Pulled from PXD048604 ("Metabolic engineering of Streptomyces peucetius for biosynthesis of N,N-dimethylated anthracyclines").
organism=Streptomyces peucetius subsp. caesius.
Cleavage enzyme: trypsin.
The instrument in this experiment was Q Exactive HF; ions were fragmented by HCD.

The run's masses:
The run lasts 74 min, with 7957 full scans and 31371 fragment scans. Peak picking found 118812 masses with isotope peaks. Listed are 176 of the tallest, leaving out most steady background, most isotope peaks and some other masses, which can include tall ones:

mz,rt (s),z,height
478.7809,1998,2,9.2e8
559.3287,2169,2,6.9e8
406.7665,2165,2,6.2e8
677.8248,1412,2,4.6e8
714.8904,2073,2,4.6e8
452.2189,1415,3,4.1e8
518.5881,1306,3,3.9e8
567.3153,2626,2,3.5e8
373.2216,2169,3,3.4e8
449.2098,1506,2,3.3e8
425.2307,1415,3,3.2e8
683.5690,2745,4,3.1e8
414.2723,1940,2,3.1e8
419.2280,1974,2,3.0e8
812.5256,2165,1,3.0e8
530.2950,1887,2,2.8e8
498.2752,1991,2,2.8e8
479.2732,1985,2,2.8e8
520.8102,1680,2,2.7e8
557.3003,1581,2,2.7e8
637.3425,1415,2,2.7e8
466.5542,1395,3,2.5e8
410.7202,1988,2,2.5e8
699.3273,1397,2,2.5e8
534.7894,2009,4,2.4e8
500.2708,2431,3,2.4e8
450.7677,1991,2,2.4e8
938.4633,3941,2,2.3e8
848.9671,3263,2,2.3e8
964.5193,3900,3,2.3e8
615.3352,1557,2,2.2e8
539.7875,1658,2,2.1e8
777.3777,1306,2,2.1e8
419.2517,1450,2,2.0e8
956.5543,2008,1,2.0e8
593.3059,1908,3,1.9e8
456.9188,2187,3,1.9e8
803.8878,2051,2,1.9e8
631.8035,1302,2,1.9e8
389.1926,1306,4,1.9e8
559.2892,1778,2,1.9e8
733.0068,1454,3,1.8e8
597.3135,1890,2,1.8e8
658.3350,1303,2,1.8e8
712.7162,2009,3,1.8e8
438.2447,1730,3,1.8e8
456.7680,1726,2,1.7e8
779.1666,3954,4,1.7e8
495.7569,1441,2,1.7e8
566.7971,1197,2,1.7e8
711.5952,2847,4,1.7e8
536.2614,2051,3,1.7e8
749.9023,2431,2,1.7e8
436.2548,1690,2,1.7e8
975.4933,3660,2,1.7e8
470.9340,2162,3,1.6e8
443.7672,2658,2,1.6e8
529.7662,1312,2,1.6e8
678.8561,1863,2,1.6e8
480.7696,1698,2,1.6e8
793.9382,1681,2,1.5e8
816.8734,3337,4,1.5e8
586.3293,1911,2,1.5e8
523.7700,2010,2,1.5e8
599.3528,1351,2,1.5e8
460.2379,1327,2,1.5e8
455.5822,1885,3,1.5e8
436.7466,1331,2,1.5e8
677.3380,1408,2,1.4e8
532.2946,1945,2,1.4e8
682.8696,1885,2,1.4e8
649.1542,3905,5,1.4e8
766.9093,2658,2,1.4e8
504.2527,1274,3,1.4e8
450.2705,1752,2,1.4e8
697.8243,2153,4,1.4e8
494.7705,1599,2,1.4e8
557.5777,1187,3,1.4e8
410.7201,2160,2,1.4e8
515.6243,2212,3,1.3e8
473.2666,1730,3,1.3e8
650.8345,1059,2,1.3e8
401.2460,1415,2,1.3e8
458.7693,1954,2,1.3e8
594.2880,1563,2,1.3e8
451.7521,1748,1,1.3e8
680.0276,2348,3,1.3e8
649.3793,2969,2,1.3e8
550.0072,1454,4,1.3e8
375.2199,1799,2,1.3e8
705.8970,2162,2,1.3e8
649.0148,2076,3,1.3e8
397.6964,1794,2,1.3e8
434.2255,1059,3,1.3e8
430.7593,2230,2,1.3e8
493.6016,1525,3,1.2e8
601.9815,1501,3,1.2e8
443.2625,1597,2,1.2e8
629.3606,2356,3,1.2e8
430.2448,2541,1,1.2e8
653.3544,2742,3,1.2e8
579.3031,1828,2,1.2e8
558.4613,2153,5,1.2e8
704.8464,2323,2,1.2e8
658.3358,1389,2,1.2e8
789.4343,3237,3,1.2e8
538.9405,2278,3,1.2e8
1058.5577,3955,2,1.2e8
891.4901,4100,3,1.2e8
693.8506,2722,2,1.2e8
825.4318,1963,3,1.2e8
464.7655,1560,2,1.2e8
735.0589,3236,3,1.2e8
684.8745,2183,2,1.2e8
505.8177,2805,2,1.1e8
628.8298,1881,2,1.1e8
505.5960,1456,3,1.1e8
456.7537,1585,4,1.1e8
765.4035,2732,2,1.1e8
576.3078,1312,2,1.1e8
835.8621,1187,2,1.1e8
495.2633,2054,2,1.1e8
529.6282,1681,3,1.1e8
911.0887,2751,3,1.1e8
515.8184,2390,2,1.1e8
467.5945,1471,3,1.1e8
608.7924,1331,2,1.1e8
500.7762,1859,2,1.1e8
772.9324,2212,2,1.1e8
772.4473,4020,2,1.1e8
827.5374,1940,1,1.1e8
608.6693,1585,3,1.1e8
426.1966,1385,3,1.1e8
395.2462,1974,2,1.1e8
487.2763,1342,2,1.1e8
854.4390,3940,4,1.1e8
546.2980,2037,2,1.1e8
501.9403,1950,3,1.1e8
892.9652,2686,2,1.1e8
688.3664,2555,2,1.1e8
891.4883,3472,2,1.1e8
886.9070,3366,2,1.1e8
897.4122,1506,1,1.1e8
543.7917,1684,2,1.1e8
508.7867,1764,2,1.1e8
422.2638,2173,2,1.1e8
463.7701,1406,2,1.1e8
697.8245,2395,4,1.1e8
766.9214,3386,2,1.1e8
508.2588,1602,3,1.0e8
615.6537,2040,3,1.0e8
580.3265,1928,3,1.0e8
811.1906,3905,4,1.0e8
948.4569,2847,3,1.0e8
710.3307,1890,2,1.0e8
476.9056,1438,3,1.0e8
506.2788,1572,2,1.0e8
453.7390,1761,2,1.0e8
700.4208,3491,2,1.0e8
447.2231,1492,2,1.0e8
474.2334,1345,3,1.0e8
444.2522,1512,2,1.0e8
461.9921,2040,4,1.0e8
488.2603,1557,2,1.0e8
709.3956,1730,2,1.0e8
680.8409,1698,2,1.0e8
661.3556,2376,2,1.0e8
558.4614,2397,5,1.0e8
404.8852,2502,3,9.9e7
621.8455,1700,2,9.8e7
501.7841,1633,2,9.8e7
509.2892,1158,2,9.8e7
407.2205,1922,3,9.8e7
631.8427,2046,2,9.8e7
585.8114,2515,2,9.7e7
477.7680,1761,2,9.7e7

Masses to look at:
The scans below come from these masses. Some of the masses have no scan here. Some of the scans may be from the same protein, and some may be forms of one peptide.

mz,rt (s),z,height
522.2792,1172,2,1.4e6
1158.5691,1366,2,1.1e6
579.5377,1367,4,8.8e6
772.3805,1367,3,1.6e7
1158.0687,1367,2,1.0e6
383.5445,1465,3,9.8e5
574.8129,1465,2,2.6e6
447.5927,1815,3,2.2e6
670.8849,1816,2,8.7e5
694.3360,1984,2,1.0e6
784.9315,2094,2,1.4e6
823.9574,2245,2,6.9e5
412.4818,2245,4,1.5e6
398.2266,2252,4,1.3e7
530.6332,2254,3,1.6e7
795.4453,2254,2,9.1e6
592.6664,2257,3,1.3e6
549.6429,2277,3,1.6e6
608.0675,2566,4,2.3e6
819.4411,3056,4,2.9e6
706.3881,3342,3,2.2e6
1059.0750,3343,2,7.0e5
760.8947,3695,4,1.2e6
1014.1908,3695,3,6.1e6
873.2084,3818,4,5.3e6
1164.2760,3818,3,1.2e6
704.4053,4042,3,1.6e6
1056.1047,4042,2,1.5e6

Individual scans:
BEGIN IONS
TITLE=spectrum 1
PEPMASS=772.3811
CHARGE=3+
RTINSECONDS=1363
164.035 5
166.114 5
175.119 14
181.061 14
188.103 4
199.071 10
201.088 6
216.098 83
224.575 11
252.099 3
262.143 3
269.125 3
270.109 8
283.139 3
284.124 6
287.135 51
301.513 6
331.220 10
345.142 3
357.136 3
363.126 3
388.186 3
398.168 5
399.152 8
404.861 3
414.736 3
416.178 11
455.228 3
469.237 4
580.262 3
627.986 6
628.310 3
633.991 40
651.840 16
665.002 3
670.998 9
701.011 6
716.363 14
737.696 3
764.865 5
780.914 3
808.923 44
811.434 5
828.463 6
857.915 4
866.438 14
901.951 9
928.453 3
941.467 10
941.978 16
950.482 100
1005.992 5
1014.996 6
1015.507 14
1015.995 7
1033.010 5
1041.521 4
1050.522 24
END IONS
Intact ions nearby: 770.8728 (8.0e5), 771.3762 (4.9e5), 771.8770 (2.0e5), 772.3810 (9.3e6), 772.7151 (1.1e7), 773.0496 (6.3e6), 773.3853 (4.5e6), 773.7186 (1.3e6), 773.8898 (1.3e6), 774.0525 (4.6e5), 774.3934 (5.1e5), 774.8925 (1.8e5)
ID: SQAEPADGKEGASASTPSLAERR (confident)
Peak identities:
175.119 → y1
331.220 → y2
166.114 → y2^2
828.463 → y7
414.736 → y7^2
651.840 → y13^2
716.363 → y14^2
808.923 → y16^2
866.438 → y17^2
901.951 → y18^2
950.482 → y19^2
1014.996 → y20^2
1050.522 → y21^2
216.098 → b2
287.135 → b3
416.178 → b4
811.434 → y7-NH3
857.915 → y17-NH3^2
941.467 → y19-H2O^2
941.978 → y19-NH3^2
1005.992 → y20-H2O^2
1041.521 → y21-H2O^2
199.071 → b2-NH3
269.125 → b3-H2O
270.109 → b3-NH3
398.168 → b4-H2O
399.152 → b4-NH3
188.103 → a2
388.186 → a4
201.088 → AE internal
284.124 → PAD internal
345.142 → EGAS internal
469.237 → PADGK internal

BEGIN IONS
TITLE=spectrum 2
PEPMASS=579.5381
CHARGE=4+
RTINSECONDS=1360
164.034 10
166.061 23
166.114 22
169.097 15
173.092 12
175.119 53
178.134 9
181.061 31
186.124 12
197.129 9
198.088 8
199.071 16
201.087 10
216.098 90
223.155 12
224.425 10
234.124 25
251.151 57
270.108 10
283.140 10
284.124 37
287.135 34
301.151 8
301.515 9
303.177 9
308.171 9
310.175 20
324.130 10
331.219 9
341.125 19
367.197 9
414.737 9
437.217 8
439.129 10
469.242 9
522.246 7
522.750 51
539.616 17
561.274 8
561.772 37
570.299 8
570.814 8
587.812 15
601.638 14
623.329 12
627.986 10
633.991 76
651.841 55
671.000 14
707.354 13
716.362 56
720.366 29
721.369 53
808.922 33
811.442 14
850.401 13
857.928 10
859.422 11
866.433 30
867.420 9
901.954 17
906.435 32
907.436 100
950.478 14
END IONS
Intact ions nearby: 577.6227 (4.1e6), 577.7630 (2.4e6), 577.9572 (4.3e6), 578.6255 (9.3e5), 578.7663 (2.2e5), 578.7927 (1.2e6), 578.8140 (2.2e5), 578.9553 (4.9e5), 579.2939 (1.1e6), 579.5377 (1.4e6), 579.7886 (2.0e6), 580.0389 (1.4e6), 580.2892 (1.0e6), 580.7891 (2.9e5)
The same neutral mass as scan 1, at another charge and at about the same time. The peaks in common include scan 1's y2^2, y7^2, y13^2, y14^2, y16^2, y17^2, y18^2 and y19^2.
ID: SQAEPADGKEGASASTPSLAERR (confident)
Peak identities:
175.119 → y1
331.219 → y2
166.114 → y2^2
414.737 → y7^2
587.812 → y11^2
623.329 → y12^2
651.841 → y13^2
716.362 → y14^2
808.922 → y16^2
539.616 → y16^3
866.433 → y17^2
901.954 → y18^2
601.638 → y18^3
950.478 → y19^2
633.991 → y19^3
216.098 → b2
287.135 → b3
811.442 → y7-NH3
707.354 → y14-H2O^2
857.928 → y17-NH3^2
198.088 → b2-H2O
199.071 → b2-NH3
270.108 → b3-NH3
169.097 → PA internal
173.092 → AE-CO internal
186.124 → GK internal
201.087 → AE internal
284.124 → PAD internal
301.151 → DGK internal
469.242 → PADGK internal

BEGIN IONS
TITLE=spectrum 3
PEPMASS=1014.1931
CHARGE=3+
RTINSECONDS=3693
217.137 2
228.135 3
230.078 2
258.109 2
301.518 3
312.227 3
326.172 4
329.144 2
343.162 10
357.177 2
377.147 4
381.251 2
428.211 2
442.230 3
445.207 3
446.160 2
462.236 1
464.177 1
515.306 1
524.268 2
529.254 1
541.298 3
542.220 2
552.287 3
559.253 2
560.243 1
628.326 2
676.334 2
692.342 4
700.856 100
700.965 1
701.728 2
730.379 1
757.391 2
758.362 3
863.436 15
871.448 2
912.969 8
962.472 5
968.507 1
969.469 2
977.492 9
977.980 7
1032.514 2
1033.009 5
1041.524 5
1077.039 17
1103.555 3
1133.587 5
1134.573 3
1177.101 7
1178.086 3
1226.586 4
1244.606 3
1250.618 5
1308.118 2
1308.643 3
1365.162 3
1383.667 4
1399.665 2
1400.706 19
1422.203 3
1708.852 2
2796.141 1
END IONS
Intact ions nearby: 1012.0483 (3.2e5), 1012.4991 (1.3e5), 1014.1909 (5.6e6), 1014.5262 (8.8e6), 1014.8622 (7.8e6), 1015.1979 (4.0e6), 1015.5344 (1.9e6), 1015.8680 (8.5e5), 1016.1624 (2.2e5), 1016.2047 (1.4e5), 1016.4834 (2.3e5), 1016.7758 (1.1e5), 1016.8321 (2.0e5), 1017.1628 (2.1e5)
ID: VVLNDFSLAQEVPLDPAEAQAGFNPSRR (confident)
Peak identities:
515.306 → y4
1032.514 → y9
1103.555 → y10
552.287 → y10^2
1400.706 → y13
700.856 → y13^2
758.362 → y14^2
863.436 → y16^2
912.969 → y17^2
977.492 → y18^2
1041.524 → y19^2
1077.039 → y20^2
1133.587 → y21^2
1177.101 → y22^2
1250.618 → y23^2
1365.162 → y25^2
312.227 → b3
541.298 → b5
1383.667 → y13-NH3
692.342 → y13-NH3^2
1708.852 → y16-NH3
1033.009 → y19-NH3^2
524.268 → b5-NH3
757.391 → b7-H2O
871.448 → b8-NH3
228.135 → LN internal
230.078 → ND internal
258.109 → QE internal
326.172 → EVP internal
329.144 → AQE internal
343.162 → LND internal
357.177 → QEV internal
377.147 → NDF internal
428.211 → AQEV internal
442.230 → VLND internal
464.177 → NDFS internal

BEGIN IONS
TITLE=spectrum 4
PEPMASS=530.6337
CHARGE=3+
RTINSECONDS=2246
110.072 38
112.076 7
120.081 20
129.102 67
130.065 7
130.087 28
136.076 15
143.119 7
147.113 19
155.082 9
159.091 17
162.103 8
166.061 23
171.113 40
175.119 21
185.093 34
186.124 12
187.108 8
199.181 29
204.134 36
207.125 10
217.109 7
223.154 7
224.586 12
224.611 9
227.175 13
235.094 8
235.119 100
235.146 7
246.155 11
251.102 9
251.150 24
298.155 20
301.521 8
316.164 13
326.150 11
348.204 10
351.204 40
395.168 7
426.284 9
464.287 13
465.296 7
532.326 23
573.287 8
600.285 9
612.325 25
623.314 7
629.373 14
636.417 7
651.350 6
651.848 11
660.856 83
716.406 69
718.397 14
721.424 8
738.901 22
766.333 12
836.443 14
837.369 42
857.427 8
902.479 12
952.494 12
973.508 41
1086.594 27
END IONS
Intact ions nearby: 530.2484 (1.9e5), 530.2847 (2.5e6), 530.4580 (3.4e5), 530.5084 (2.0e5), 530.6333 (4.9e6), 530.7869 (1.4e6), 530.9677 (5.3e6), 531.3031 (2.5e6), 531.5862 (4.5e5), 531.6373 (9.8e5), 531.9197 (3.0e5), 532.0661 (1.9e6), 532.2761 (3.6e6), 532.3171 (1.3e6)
ID: IGVPHLHDEKIFGK (confident)
Peak identities:
147.113 → y1
204.134 → y2
351.204 → y3
464.287 → y4
721.424 → y6
836.443 → y7
973.508 → y8
1086.594 → y9
612.325 → y10^2
660.856 → y11^2
738.901 → y13^2
171.113 → b2
129.102 → y1-H2O
130.087 → y1-NH3
186.124 → y2-H2O
187.108 → y2-NH3
651.848 → y11-H2O^2
143.119 → a2
348.204 → PHL internal
600.285 → PHLHD internal
110.072 → imm(H)
120.081 → imm(F)

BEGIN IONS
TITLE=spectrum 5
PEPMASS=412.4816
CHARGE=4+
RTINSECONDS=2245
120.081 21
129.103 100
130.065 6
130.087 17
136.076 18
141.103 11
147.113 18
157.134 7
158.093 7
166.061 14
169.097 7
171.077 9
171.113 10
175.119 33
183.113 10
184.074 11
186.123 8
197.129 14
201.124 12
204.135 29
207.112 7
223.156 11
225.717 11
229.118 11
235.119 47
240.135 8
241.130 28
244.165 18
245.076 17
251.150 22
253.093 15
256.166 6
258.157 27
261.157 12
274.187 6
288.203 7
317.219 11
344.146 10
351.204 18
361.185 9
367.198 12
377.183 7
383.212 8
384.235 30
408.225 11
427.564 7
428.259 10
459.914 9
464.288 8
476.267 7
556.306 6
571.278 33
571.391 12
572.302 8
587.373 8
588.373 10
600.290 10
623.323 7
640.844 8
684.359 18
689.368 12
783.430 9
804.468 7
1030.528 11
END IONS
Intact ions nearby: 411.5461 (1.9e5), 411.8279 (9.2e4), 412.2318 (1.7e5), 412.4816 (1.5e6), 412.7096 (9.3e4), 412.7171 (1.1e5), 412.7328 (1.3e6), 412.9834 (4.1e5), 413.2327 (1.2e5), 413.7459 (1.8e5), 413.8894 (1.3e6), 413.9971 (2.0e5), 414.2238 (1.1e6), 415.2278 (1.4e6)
ID: IGVPHLHDEK[Carbamidomethyl]IFGK (unlikely); alternatively IGVPHLH[Carbamidomethyl]DEKIFGK (unlikely); alternatively IGVPHLHDE[Carbamidomethyl]KIFGK (unlikely); alternatively IGVPHLHD[Carbamidomethyl]EKIFGK (unlikely)
Peak identities under the best match:
147.113 → y1
204.135 → y2
351.204 → y3
464.288 → y4
1030.528 → y8
640.844 → y10^2
427.564 → y10^3
689.368 → y11^2
459.914 → y11^3
171.113 → b2
129.103 → y1-H2O
130.087 → y1-NH3
186.123 → y2-H2O
408.225 → p-NH3^4
120.081 → imm(F)

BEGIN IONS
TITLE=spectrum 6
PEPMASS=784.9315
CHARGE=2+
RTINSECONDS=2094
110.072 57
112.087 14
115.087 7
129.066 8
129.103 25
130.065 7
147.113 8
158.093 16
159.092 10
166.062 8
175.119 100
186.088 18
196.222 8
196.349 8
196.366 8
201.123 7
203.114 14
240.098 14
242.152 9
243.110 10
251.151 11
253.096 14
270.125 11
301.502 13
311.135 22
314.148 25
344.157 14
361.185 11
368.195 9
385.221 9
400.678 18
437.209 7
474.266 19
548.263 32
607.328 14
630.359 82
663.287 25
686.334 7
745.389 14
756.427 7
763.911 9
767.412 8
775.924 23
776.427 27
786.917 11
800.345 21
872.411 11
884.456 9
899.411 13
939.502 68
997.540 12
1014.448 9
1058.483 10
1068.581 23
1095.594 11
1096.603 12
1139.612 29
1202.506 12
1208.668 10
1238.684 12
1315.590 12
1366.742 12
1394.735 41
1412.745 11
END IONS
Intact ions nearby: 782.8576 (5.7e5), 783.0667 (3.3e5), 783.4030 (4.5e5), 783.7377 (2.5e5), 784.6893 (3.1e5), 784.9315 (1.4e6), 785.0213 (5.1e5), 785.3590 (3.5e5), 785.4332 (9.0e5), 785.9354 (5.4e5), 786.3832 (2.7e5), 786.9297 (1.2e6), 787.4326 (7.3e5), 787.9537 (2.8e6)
ID: AGGQVAALRDGVIGER (confident)
Peak identities:
175.119 → y1
361.185 → y3
474.266 → y4
630.359 → y6
745.389 → y7
129.066 → b2
186.088 → b3
314.148 → b4
939.502 → b10
1095.594 → b12
1208.668 → b13
1394.735 → b15
344.157 → y3-NH3
884.456 → y8-NH3
997.540 → y9-NH3
1068.581 → y10-NH3
1139.612 → y11-NH3
1238.684 → y12-NH3
1366.742 → y13-NH3
158.093 → a3
775.924 → p-H2O^2
776.427 → p-NH3^2
242.152 → VAA internal
243.110 → GGQ internal
385.221 → LRD internal
112.087 → imm(R-NH3)
1096.603 → b12 iso1

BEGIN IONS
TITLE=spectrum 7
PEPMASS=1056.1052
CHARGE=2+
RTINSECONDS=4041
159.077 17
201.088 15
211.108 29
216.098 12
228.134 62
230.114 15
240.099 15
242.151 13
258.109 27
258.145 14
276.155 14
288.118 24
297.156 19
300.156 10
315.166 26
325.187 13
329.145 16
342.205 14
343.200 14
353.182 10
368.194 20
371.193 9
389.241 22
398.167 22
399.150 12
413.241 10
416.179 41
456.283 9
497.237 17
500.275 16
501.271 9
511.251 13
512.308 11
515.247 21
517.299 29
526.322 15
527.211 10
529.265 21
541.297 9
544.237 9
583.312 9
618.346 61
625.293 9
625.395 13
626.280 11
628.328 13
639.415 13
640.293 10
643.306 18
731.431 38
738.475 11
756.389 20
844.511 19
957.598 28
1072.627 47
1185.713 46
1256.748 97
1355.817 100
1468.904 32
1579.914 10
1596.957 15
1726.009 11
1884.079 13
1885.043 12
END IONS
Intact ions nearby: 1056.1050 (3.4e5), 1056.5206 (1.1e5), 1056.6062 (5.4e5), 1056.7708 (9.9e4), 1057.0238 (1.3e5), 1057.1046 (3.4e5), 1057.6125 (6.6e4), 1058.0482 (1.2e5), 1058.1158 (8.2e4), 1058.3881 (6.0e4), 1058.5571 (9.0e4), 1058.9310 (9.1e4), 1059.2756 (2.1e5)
ID: VQSAEQIVALDLLLTQIEK (confident)
Peak identities:
276.155 → y2
389.241 → y3
517.299 → y4
618.346 → y5
731.431 → y6
844.511 → y7
957.598 → y8
1072.627 → y9
1185.713 → y10
1256.748 → y11
1355.817 → y12
1468.904 → y13
1596.957 → y14
1726.009 → y15
1884.079 → y17
228.134 → b2
315.166 → b3
515.247 → b5
643.306 → b6
756.389 → b7
258.145 → y2-H2O
500.275 → y4-NH3
211.108 → b2-NH3
297.156 → b3-H2O
368.194 → b4-H2O
497.237 → b5-H2O
625.293 → b6-H2O
626.280 → b6-NH3
159.077 → SA internal
201.088 → AE internal
216.098 → QS internal
230.114 → TQ internal
240.099 → EQ-H2O internal
242.151 → QI internal
258.109 → EQ internal
288.118 → SAE internal
300.156 → ALD internal
325.187 → LTQ-H2O internal
329.145 → AEQ internal
342.205 → LDL internal
343.200 → LTQ internal
353.182 → EQI-H2O internal
371.193 → EQI internal
413.241 → ALDL internal
416.179 → QSAE internal
456.283 → LLTQ internal

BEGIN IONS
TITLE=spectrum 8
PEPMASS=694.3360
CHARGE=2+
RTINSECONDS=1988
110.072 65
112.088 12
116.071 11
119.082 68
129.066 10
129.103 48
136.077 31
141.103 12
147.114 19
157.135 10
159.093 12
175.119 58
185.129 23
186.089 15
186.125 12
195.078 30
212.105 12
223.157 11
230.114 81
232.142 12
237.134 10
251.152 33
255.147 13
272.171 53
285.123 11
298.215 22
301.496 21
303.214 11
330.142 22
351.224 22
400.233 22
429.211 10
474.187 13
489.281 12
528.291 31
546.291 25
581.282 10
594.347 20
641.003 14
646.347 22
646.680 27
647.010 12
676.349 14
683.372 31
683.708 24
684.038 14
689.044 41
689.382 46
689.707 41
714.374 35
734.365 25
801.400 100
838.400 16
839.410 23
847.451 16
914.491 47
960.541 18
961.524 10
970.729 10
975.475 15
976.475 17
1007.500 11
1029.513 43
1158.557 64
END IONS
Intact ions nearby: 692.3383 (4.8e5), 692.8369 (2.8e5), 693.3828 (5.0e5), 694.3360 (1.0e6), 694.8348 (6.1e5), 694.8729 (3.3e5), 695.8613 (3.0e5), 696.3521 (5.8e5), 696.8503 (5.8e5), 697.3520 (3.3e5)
ID: TQEDLSWQQPR (confident)
Peak identities:
175.119 → y1
272.171 → y2
400.233 → y3
528.291 → y4
714.374 → y5
801.400 → y6
914.491 → y7
1029.513 → y8
1158.557 → y9
230.114 → b2
474.187 → b4
255.147 → y2-NH3
212.105 → b2-H2O
112.088 → imm(R-NH3)
159.093 → imm(W)

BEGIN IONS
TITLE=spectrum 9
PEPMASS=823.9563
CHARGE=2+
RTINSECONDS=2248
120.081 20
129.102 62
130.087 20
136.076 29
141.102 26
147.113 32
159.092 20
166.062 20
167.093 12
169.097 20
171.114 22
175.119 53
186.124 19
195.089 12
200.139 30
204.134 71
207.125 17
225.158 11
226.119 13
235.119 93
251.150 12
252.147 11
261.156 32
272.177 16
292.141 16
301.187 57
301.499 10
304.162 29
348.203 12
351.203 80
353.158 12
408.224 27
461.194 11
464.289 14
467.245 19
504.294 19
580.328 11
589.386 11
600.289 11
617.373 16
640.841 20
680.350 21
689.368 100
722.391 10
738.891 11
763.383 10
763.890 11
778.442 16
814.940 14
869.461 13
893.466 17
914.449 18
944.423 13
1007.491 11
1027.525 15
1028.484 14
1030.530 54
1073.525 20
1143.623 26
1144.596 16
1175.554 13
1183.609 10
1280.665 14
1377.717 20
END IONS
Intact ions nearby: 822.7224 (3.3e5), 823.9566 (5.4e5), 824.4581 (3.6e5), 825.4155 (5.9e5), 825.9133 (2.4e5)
Compared with scan 4, this peptide measures about 57.02 Da heavier. Recurring here: that scan's b2, y1, y2, y3 and y4. Moved by the same mass, divided by the ion's charge: scan 4's y6 to 778.442, y7 to 893.466, y8 to 1030.530, y9 to 1143.623, y10^2 to 640.841.
ID: IGVPHLHDEK[Carbamidomethyl]IFGK (possible); alternatively IGVPHLHDE[Carbamidomethyl]KIFGK (unlikely)
Peak identities under the best match:
147.113 → y1
204.134 → y2
351.203 → y3
464.289 → y4
778.442 → y6
893.466 → y7
1030.530 → y8
1143.623 → y9
1280.665 → y10
640.841 → y10^2
1377.717 → y11
689.368 → y11^2
738.891 → y12^2
171.114 → b2
504.294 → b5
617.373 → b6
869.461 → b8
1183.609 → b10
722.391 → b12^2
129.102 → y1-H2O
130.087 → y1-NH3
186.124 → y2-H2O
680.350 → y11-H2O^2
589.386 → a6
814.940 → p-H2O^2
207.125 → PH-CO internal
235.119 → PH internal
251.150 → HL internal
348.203 → PHL internal
600.289 → PHLHD internal
120.081 → imm(F)

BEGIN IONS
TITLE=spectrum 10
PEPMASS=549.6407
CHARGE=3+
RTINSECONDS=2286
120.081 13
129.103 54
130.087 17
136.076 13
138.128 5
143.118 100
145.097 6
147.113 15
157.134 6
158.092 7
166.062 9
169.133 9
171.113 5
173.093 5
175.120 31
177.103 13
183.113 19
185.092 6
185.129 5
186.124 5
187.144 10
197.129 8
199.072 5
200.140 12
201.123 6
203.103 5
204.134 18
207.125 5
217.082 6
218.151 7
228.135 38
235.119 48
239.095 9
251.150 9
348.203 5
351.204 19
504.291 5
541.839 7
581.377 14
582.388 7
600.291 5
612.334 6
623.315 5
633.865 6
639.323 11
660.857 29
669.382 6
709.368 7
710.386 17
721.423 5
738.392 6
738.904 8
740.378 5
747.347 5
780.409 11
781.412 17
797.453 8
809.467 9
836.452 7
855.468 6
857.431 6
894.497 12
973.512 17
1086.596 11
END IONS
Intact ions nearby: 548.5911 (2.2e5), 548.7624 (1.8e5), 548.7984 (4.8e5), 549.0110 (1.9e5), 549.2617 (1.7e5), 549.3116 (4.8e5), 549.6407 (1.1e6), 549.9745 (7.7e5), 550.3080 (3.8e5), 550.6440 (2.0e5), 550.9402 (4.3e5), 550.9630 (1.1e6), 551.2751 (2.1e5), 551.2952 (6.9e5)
Against scan 4, this peptide measures about 57.02 Da heavier. The peaks in common include scan 4's y3, y6, y7, y8, y9, y10^2, y11^2 and y13^2. Moved by the same mass: scan 4's b2 to 228.135.
ID: [Carbamidomethyl]-IGVPHLHDEKIFGK (probable)
Peak identities:
147.113 → y1
204.134 → y2
351.204 → y3
721.423 → y6
836.452 → y7
973.512 → y8
1086.596 → y9
612.334 → y10^2
660.857 → y11^2
710.386 → y12^2
738.904 → y13^2
171.113 → b1
228.135 → b2
129.103 → y1-H2O
130.087 → y1-NH3
186.124 → y2-H2O
143.118 → a1
200.140 → a2
169.133 → VP-CO internal
197.129 → VP internal
207.125 → PH-CO internal
235.119 → PH internal
251.150 → HL internal
348.203 → PHL internal
600.291 → PHLHD internal
120.081 → imm(F)

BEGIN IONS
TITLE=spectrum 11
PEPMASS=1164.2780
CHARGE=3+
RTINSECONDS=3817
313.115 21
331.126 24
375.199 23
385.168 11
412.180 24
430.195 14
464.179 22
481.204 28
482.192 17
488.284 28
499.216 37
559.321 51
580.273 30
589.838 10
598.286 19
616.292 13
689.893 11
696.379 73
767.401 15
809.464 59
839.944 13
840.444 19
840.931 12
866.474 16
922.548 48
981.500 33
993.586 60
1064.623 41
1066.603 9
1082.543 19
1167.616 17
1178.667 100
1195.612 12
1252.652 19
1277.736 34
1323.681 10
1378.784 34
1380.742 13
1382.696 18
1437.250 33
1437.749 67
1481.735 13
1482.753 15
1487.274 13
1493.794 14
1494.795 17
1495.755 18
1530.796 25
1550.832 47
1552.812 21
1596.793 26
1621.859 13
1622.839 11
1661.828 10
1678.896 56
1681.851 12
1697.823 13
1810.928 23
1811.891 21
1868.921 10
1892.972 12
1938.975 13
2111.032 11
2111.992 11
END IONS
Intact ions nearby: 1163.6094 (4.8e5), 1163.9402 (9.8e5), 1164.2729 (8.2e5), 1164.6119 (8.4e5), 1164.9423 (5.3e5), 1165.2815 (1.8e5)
ID: GGDTVSVPGERVEVVDTIGAGDTVNAALLHALAER isolated at M+2 (confident)
Peak identities:
375.199 → y3
488.284 → y4
559.321 → y5
696.379 → y6
809.464 → y7
922.548 → y8
993.586 → y9
1064.623 → y10
1178.667 → y11
589.838 → y11^2
1277.736 → y12
1378.784 → y13
689.893 → y13^2
1550.832 → y15
1621.859 → y16
1678.896 → y17
839.944 → y17^2
1437.250 → y28^2
331.126 → b4
430.195 → b5
616.292 → b7
1382.696 → b14
1596.793 → b16
1697.823 → b17
1810.928 → b18
1938.975 → b20
2111.032 → b22
767.401 → y15-NH3^2
313.115 → b4-H2O
412.180 → b5-H2O
499.216 → b6-H2O
598.286 → b7-H2O
840.444 → y17^2 iso1
1437.749 → y28^2 iso1

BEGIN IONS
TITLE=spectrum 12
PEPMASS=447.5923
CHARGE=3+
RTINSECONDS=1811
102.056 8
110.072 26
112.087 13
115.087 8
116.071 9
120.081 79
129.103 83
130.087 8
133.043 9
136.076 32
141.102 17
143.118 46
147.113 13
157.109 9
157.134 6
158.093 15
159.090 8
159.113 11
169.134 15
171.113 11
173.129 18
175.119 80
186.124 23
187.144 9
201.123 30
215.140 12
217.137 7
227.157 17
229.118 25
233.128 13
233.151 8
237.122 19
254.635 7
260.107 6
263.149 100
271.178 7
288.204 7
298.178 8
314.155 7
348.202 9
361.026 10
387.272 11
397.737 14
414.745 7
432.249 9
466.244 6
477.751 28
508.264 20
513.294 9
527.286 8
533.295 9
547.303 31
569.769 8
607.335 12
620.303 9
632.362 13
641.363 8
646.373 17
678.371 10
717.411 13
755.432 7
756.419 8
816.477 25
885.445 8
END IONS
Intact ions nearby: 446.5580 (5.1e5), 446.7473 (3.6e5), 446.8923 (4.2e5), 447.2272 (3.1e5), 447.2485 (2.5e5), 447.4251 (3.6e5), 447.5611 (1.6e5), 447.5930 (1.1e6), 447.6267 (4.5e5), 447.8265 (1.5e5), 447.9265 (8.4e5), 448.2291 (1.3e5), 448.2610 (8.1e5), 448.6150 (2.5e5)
ID: RRPDVAVC[Carbamidomethyl]VLR (confident)
Peak identities:
175.119 → y1
288.204 → y2
387.272 → y3
547.303 → y4
646.373 → y5
717.411 → y6
816.477 → y7
157.109 → b2^2
263.149 → b4^2
348.202 → b6^2
397.737 → b7^2
477.751 → b8^2
527.286 → b9^2
158.093 → y1-NH3
271.178 → y2-NH3
508.264 → b4-NH3
254.635 → b4-NH3^2
607.335 → b5-NH3
678.371 → b6-NH3
112.087 → imm(R-NH3)
133.043 → imm(C(cam))

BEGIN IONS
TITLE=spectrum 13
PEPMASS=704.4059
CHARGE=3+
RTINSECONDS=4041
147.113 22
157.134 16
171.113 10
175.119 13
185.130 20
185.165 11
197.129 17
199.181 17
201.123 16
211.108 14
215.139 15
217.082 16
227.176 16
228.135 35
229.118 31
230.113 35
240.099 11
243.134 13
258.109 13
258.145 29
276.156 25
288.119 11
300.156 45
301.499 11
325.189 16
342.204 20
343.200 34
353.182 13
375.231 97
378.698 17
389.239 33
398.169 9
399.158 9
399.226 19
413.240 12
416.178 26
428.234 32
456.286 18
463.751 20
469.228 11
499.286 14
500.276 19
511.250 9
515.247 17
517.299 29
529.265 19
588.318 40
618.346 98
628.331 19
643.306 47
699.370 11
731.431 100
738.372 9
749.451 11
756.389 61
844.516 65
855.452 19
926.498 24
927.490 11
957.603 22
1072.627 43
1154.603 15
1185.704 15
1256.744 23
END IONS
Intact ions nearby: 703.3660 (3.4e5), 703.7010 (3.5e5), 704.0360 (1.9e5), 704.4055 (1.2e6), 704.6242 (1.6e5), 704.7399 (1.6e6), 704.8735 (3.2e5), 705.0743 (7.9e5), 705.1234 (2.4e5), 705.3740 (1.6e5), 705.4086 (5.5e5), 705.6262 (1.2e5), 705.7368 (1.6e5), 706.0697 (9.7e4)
The same neutral mass as scan 7, in a different charge state and at about the same time. Recurring here: that scan's y4, y5, y6, y7, y8, y9, y10 and y11.
ID: VQSAEQIVALDLLLTQIEK (confident)
Peak identities:
147.113 → y1
276.156 → y2
389.239 → y3
517.299 → y4
618.346 → y5
731.431 → y6
844.516 → y7
957.603 → y8
1072.627 → y9
1185.704 → y10
1256.744 → y11
228.135 → b2
515.247 → b5
643.306 → b6
756.389 → b7
855.452 → b8
926.498 → b9
1154.603 → b11
258.145 → y2-H2O
499.286 → y4-H2O
500.276 → y4-NH3
211.108 → b2-NH3
738.372 → b7-H2O
157.134 → AL-CO internal
171.113 → VA internal
185.130 → AL internal
197.129 → LT-H2O internal
199.181 → LL-CO internal
201.123 → LD-CO internal
215.139 → LT internal
227.176 → LL internal
229.118 → LD internal
230.113 → TQ internal
240.099 → EQ-H2O internal
243.134 → IE internal
258.109 → EQ internal
288.119 → SAE internal
300.156 → ALD internal
325.189 → LTQ-H2O internal
342.204 → LDL internal
343.200 → LTQ internal
399.226 → VALD internal
413.240 → ALDL internal
416.178 → QSAE internal
456.286 → LLTQ internal

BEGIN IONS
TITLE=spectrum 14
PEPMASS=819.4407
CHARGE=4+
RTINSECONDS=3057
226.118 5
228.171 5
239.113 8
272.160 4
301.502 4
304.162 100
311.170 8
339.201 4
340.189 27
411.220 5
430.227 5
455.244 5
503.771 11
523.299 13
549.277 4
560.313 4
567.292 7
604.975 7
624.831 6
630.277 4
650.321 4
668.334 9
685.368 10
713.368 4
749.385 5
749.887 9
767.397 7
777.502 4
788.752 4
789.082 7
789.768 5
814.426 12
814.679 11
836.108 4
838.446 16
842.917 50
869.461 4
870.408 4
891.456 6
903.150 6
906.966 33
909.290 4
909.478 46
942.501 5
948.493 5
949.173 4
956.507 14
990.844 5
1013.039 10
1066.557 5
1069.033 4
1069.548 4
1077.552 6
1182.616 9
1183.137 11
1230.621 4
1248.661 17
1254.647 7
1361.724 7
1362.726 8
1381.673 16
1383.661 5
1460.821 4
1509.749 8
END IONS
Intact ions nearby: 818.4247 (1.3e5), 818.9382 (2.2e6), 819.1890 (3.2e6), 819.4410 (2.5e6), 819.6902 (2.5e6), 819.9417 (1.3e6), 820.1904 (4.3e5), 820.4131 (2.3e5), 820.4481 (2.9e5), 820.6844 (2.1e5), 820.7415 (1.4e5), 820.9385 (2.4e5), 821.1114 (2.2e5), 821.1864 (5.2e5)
ID: unassigned

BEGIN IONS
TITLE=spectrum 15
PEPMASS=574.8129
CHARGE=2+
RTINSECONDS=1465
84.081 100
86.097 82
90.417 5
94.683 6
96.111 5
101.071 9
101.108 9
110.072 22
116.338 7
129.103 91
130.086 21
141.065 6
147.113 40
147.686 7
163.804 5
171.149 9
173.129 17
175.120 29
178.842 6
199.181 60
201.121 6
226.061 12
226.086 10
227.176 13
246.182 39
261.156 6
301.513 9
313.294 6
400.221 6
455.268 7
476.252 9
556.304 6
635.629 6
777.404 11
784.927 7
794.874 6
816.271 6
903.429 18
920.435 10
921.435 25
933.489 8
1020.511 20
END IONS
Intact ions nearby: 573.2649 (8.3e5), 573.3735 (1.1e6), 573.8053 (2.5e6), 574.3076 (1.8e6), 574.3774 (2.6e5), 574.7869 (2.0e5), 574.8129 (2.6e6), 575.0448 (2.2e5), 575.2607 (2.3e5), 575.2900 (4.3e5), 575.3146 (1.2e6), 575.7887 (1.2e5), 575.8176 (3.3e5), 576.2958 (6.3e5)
ID: KSGVTSLDDVK (confident)
Peak identities:
147.113 → y1
246.182 → y2
777.404 → y7
933.489 → y9
1020.511 → y10
903.429 → b9
129.103 → y1-H2O
130.086 → y1-NH3
455.268 → b5-H2O
101.108 → a1
84.081 → imm(K-NH3)
86.097 → imm(L/I)

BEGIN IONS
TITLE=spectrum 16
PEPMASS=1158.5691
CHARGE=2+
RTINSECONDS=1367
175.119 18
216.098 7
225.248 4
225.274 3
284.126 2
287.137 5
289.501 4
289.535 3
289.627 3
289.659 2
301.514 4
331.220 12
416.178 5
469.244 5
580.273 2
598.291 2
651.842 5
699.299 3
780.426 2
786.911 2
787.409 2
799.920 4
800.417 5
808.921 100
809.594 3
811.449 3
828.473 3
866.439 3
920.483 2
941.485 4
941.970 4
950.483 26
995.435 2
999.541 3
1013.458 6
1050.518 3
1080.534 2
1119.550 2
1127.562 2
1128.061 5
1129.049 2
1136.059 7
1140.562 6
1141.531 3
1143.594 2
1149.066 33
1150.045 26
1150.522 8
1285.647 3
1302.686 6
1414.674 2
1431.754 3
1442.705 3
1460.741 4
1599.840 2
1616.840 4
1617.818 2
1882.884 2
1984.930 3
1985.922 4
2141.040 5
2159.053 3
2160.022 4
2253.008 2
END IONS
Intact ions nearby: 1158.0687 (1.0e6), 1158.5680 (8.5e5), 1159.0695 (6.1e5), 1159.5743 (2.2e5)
ID: SQAEPADGKEGASASTPSLAERR isolated at M+1 (confident)
Peak identities:
175.119 → y1
331.220 → y2
828.473 → y7
1302.686 → y13
651.842 → y13^2
780.426 → y15^2
1616.840 → y16
808.921 → y16^2
866.439 → y17^2
950.483 → y19^2
1050.518 → y21^2
216.098 → b2
287.137 → b3
416.178 → b4
699.299 → b7
1013.458 → b10
1141.531 → b12
1984.930 → b21
2141.040 → b22
811.449 → y7-NH3
999.541 → y9-NH3
1285.647 → y13-NH3
1414.674 → y14-NH3
1599.840 → y16-NH3
799.920 → y16-H2O^2
800.417 → y16-NH3^2
941.485 → y19-H2O^2
941.970 → y19-NH3^2
995.435 → b10-H2O
1149.066 → p-H2O^2
284.126 → PAD internal
469.244 → PADGK internal
1985.922 → b21 iso1

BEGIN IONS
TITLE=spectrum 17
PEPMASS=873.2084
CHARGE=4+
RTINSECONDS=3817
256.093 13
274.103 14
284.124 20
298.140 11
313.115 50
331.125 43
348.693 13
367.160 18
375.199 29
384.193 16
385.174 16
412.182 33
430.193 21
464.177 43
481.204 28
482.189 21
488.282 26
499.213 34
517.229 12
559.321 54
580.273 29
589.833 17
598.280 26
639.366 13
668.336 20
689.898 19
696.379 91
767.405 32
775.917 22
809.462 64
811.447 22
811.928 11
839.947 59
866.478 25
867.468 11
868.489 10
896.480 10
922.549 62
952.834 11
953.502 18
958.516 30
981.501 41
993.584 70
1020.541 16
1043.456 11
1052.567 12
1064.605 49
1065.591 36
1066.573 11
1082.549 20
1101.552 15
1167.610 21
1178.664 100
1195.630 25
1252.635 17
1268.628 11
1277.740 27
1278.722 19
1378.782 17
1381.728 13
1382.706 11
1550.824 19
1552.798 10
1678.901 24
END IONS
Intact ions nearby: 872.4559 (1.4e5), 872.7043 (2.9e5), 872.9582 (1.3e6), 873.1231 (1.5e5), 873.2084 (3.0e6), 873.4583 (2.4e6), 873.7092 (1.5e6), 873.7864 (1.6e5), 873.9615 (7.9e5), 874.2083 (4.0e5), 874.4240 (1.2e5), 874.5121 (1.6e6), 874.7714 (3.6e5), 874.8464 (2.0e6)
ID: GGDTVSVPGERVEVVDTIGAGDTVNAALLHALAER isolated at M+1 (confident)
Peak identities:
375.199 → y3
488.282 → y4
559.321 → y5
696.379 → y6
348.693 → y6^2
809.462 → y7
922.549 → y8
993.584 → y9
1178.664 → y11
589.833 → y11^2
1277.740 → y12
639.366 → y12^2
1378.782 → y13
689.898 → y13^2
1550.824 → y15
775.917 → y15^2
811.447 → y16^2
1678.901 → y17
839.947 → y17^2
896.480 → y18^2
958.516 → y28^3
1020.541 → y30^3
331.125 → b4
430.193 → b5
517.229 → b6
1382.706 → b14
767.405 → y15-NH3^2
313.115 → b4-H2O
412.182 → b5-H2O
499.213 → b6-H2O
598.280 → b7-H2O
256.093 → GDT-H2O internal
274.103 → GDT internal
284.124 → PGE internal
668.336 → PGERVE internal

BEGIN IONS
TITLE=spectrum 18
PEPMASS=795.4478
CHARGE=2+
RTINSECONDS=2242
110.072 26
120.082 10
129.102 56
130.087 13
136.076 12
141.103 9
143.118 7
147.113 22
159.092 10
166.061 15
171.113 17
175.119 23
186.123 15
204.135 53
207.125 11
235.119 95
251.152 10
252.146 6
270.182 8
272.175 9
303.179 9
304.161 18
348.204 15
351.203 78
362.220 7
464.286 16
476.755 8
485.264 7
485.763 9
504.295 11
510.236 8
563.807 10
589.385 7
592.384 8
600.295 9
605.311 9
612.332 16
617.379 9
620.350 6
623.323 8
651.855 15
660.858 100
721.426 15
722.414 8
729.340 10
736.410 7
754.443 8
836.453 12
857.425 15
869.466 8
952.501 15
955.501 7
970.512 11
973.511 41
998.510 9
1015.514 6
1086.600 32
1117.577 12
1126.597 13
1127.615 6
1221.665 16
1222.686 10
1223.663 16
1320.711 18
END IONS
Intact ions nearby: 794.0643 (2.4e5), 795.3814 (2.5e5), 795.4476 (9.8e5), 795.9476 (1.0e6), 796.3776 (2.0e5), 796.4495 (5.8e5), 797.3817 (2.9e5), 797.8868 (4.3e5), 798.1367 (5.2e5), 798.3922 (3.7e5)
Same neutral mass as scan 4, in a different charge state and at about the same time. Recurring here: scan 4's y3, y4, y6, y7, y8, y9, y10^2 and y11^2.
ID: IGVPHLHDEKIFGK (confident)
Peak identities:
147.113 → y1
204.135 → y2
351.203 → y3
464.286 → y4
592.384 → y5
721.426 → y6
836.453 → y7
973.511 → y8
1086.600 → y9
1223.663 → y10
612.332 → y10^2
1320.711 → y11
660.858 → y11^2
171.113 → b2
270.182 → b3
504.295 → b5
617.379 → b6
754.443 → b7
869.466 → b8
998.510 → b9
1126.597 → b10
563.807 → b10^2
620.350 → b11^2
129.102 → y1-H2O
130.087 → y1-NH3
186.123 → y2-H2O
955.501 → y8-H2O
651.855 → y11-H2O^2
1221.665 → b11-H2O
143.118 → a2
589.385 → a6
970.512 → a9
207.125 → PH-CO internal
235.119 → PH internal
251.152 → HL internal
348.204 → PHL internal
485.264 → PHLH internal
510.236 → HDEK internal
600.295 → PHLHD internal
110.072 → imm(H)
120.082 → imm(F)

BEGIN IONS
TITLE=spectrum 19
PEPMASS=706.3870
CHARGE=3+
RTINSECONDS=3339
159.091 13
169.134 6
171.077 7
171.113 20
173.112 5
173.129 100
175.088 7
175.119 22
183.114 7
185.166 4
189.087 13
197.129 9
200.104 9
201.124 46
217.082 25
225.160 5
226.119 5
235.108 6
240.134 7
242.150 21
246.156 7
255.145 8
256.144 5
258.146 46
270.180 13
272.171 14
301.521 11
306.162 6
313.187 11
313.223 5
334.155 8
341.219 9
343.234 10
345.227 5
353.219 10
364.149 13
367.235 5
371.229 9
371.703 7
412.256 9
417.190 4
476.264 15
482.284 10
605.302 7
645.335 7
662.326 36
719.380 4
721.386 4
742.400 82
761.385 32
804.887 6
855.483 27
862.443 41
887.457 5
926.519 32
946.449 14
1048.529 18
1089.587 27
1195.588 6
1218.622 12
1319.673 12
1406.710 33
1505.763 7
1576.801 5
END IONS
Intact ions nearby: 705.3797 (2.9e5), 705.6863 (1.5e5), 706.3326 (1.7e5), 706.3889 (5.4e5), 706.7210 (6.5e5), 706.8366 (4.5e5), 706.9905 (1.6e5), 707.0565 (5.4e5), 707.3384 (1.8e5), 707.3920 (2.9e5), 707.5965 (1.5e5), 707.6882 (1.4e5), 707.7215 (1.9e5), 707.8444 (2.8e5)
ID: TVGLVAAVSTEYALPYHVAR (confident)
Peak identities:
175.119 → y1
246.156 → y2
345.227 → y3
482.284 → y4
742.400 → y6
371.703 → y6^2
855.483 → y7
926.519 → y8
1089.587 → y9
1218.622 → y10
1319.673 → y11
1406.710 → y12
1505.763 → y13
1576.801 → y14
201.124 → b2
258.146 → b3
371.229 → b4
183.114 → b2-H2O
240.134 → b3-H2O
353.219 → b4-H2O
173.129 → a2
343.234 → a4
171.077 → ST-H2O internal
171.113 → GL internal
189.087 → ST internal
235.108 → YA internal
242.150 → VAA internal
270.180 → VGL internal
341.219 → GLVA internal
364.149 → EYA internal

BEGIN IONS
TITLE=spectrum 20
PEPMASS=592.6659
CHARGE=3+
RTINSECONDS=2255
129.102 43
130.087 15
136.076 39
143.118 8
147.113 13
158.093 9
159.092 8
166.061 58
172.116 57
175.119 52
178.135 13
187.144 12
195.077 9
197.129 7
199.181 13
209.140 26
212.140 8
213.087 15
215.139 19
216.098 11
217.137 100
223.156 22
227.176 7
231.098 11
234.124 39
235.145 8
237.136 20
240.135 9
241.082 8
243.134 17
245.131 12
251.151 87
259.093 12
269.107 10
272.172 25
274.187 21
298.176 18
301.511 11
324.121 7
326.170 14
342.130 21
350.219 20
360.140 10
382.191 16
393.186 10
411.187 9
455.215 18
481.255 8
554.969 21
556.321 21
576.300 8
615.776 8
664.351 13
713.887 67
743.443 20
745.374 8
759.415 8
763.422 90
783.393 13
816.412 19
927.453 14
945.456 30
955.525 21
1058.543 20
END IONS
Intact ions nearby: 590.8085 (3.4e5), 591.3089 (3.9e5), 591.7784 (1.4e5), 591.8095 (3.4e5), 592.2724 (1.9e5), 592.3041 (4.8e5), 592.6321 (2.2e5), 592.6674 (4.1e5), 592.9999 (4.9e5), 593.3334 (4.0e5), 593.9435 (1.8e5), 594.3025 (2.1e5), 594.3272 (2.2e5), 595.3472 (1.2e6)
ID: IHVVTDRPDEAIALAR (probable)
Peak identities:
175.119 → y1
743.443 → y7
955.525 → y9
556.321 → y10^2
664.351 → y12^2
713.887 → y13^2
763.422 → y14^2
554.969 → y15^3
251.151 → b2
350.219 → b3
158.093 → y1-NH3
223.156 → a2
324.121 → PDE-H2O internal
342.130 → PDE internal

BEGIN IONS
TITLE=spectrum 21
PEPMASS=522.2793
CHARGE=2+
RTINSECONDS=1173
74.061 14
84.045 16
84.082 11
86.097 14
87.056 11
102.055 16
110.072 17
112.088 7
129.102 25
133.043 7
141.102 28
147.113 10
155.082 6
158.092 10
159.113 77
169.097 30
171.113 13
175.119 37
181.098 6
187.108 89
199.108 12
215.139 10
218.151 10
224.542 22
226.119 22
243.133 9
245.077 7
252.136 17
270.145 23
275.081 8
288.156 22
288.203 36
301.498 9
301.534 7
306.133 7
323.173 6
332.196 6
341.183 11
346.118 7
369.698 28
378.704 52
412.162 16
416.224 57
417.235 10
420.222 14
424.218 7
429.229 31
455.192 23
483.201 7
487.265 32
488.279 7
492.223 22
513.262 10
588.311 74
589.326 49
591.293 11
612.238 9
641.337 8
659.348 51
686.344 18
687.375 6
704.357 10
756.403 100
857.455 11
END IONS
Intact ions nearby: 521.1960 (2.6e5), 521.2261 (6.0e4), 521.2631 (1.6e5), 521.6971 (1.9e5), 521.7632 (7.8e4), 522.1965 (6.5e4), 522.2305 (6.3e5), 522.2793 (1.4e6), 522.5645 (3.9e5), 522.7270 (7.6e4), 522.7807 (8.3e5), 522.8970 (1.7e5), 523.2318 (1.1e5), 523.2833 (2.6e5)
ID: SVTPATAPSGR (confident)
Peak identities:
175.119 → y1
416.224 → y4
487.265 → y5
588.311 → y6
659.348 → y7
756.403 → y8
378.704 → y8^2
857.455 → y9
429.229 → y9^2
187.108 → b2
288.156 → b3
158.092 → y1-NH3
641.337 → y7-H2O
369.698 → y8-H2O^2
420.222 → y9-H2O^2
169.097 → b2-H2O
270.145 → b3-H2O
159.113 → a2
171.113 → TP-CO internal
181.098 → TP-H2O internal
199.108 → TP internal
341.183 → PATA internal
74.061 → imm(T)
112.088 → imm(R-NH3)

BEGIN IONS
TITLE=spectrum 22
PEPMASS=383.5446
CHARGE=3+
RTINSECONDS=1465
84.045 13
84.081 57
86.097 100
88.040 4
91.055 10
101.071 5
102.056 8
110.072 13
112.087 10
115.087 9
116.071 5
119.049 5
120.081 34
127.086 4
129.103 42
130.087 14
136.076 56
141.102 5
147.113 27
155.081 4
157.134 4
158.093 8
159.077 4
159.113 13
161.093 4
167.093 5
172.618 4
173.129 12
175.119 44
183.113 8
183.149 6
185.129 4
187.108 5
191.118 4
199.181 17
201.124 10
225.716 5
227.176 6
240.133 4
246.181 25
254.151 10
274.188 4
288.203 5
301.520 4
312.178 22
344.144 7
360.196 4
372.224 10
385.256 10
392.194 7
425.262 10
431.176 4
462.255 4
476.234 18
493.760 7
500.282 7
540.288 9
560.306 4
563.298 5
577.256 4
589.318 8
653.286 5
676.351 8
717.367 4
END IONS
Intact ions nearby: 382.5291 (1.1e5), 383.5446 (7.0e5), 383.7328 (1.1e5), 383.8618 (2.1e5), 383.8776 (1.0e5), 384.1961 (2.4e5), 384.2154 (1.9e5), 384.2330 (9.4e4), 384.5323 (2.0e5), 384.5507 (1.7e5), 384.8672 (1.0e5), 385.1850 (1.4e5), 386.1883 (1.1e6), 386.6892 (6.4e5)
ID: KSGVTSLDDVK (confident)
Peak identities:
147.113 → y1
246.181 → y2
476.234 → y4
589.318 → y5
676.351 → y6
372.224 → b4
560.306 → b6
129.103 → y1-H2O
130.087 → y1-NH3
344.144 → LDD internal
431.176 → SLDD internal
84.081 → imm(K-NH3)
86.097 → imm(L/I)
88.040 → imm(D)

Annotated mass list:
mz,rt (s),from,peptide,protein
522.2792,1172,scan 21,SVTPATAPSGR,-
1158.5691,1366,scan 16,SQAEPADGKEGASASTPSLAERR isolated at M+1,-
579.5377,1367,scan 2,SQAEPADGKEGASASTPSLAERR,-
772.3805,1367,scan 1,SQAEPADGKEGASASTPSLAERR,-
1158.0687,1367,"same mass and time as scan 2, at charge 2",SQAEPADGKEGASASTPSLAERR,-
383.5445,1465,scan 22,KSGVTSLDDVK,-
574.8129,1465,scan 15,KSGVTSLDDVK,-
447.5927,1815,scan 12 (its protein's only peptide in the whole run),RRPDVAVC[Carbamidomethyl]VLR,NAD-dependent epimerase/dehydratase family protein (A0ABY6ICS0) (rests on one peptide)
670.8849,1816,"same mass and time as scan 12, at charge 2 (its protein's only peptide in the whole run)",RRPDVAVC[Carbamidomethyl]VLR,NAD-dependent epimerase/dehydratase family protein (A0ABY6ICS0) (rests on one peptide)
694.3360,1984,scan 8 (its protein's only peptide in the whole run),TQEDLSWQQPR,dnaA (rests on one peptide)
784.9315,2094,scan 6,AGGQVAALRDGVIGER,-
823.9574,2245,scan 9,IGVPHLHDEK[Carbamidomethyl]IFGK (uncertain),-
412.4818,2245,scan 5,IGVPHLHDEK[Carbamidomethyl]IFGK (only a guess),-
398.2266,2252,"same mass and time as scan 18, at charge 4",IGVPHLHDEKIFGK,-
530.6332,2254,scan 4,IGVPHLHDEKIFGK,-
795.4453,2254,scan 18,IGVPHLHDEKIFGK,-
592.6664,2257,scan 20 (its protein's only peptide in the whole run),IHVVTDRPDEAIALAR,afsR-p (rests on one peptide)
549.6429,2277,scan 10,[Carbamidomethyl]-IGVPHLHDEKIFGK,-
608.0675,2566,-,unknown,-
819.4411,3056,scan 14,unknown,-
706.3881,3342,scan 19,TVGLVAAVSTEYALPYHVAR,-
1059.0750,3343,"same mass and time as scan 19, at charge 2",TVGLVAAVSTEYALPYHVAR,-
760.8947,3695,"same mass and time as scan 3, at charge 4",VVLNDFSLAQEVPLDPAEAQAGFNPSRR,-
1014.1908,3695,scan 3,VVLNDFSLAQEVPLDPAEAQAGFNPSRR,-
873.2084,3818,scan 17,GGDTVSVPGERVEVVDTIGAGDTVNAALLHALAER isolated at M+1,-
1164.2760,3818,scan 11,GGDTVSVPGERVEVVDTIGAGDTVNAALLHALAER isolated at M+2,-
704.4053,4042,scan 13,VQSAEQIVALDLLLTQIEK,-
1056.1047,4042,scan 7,VQSAEQIVALDLLLTQIEK,-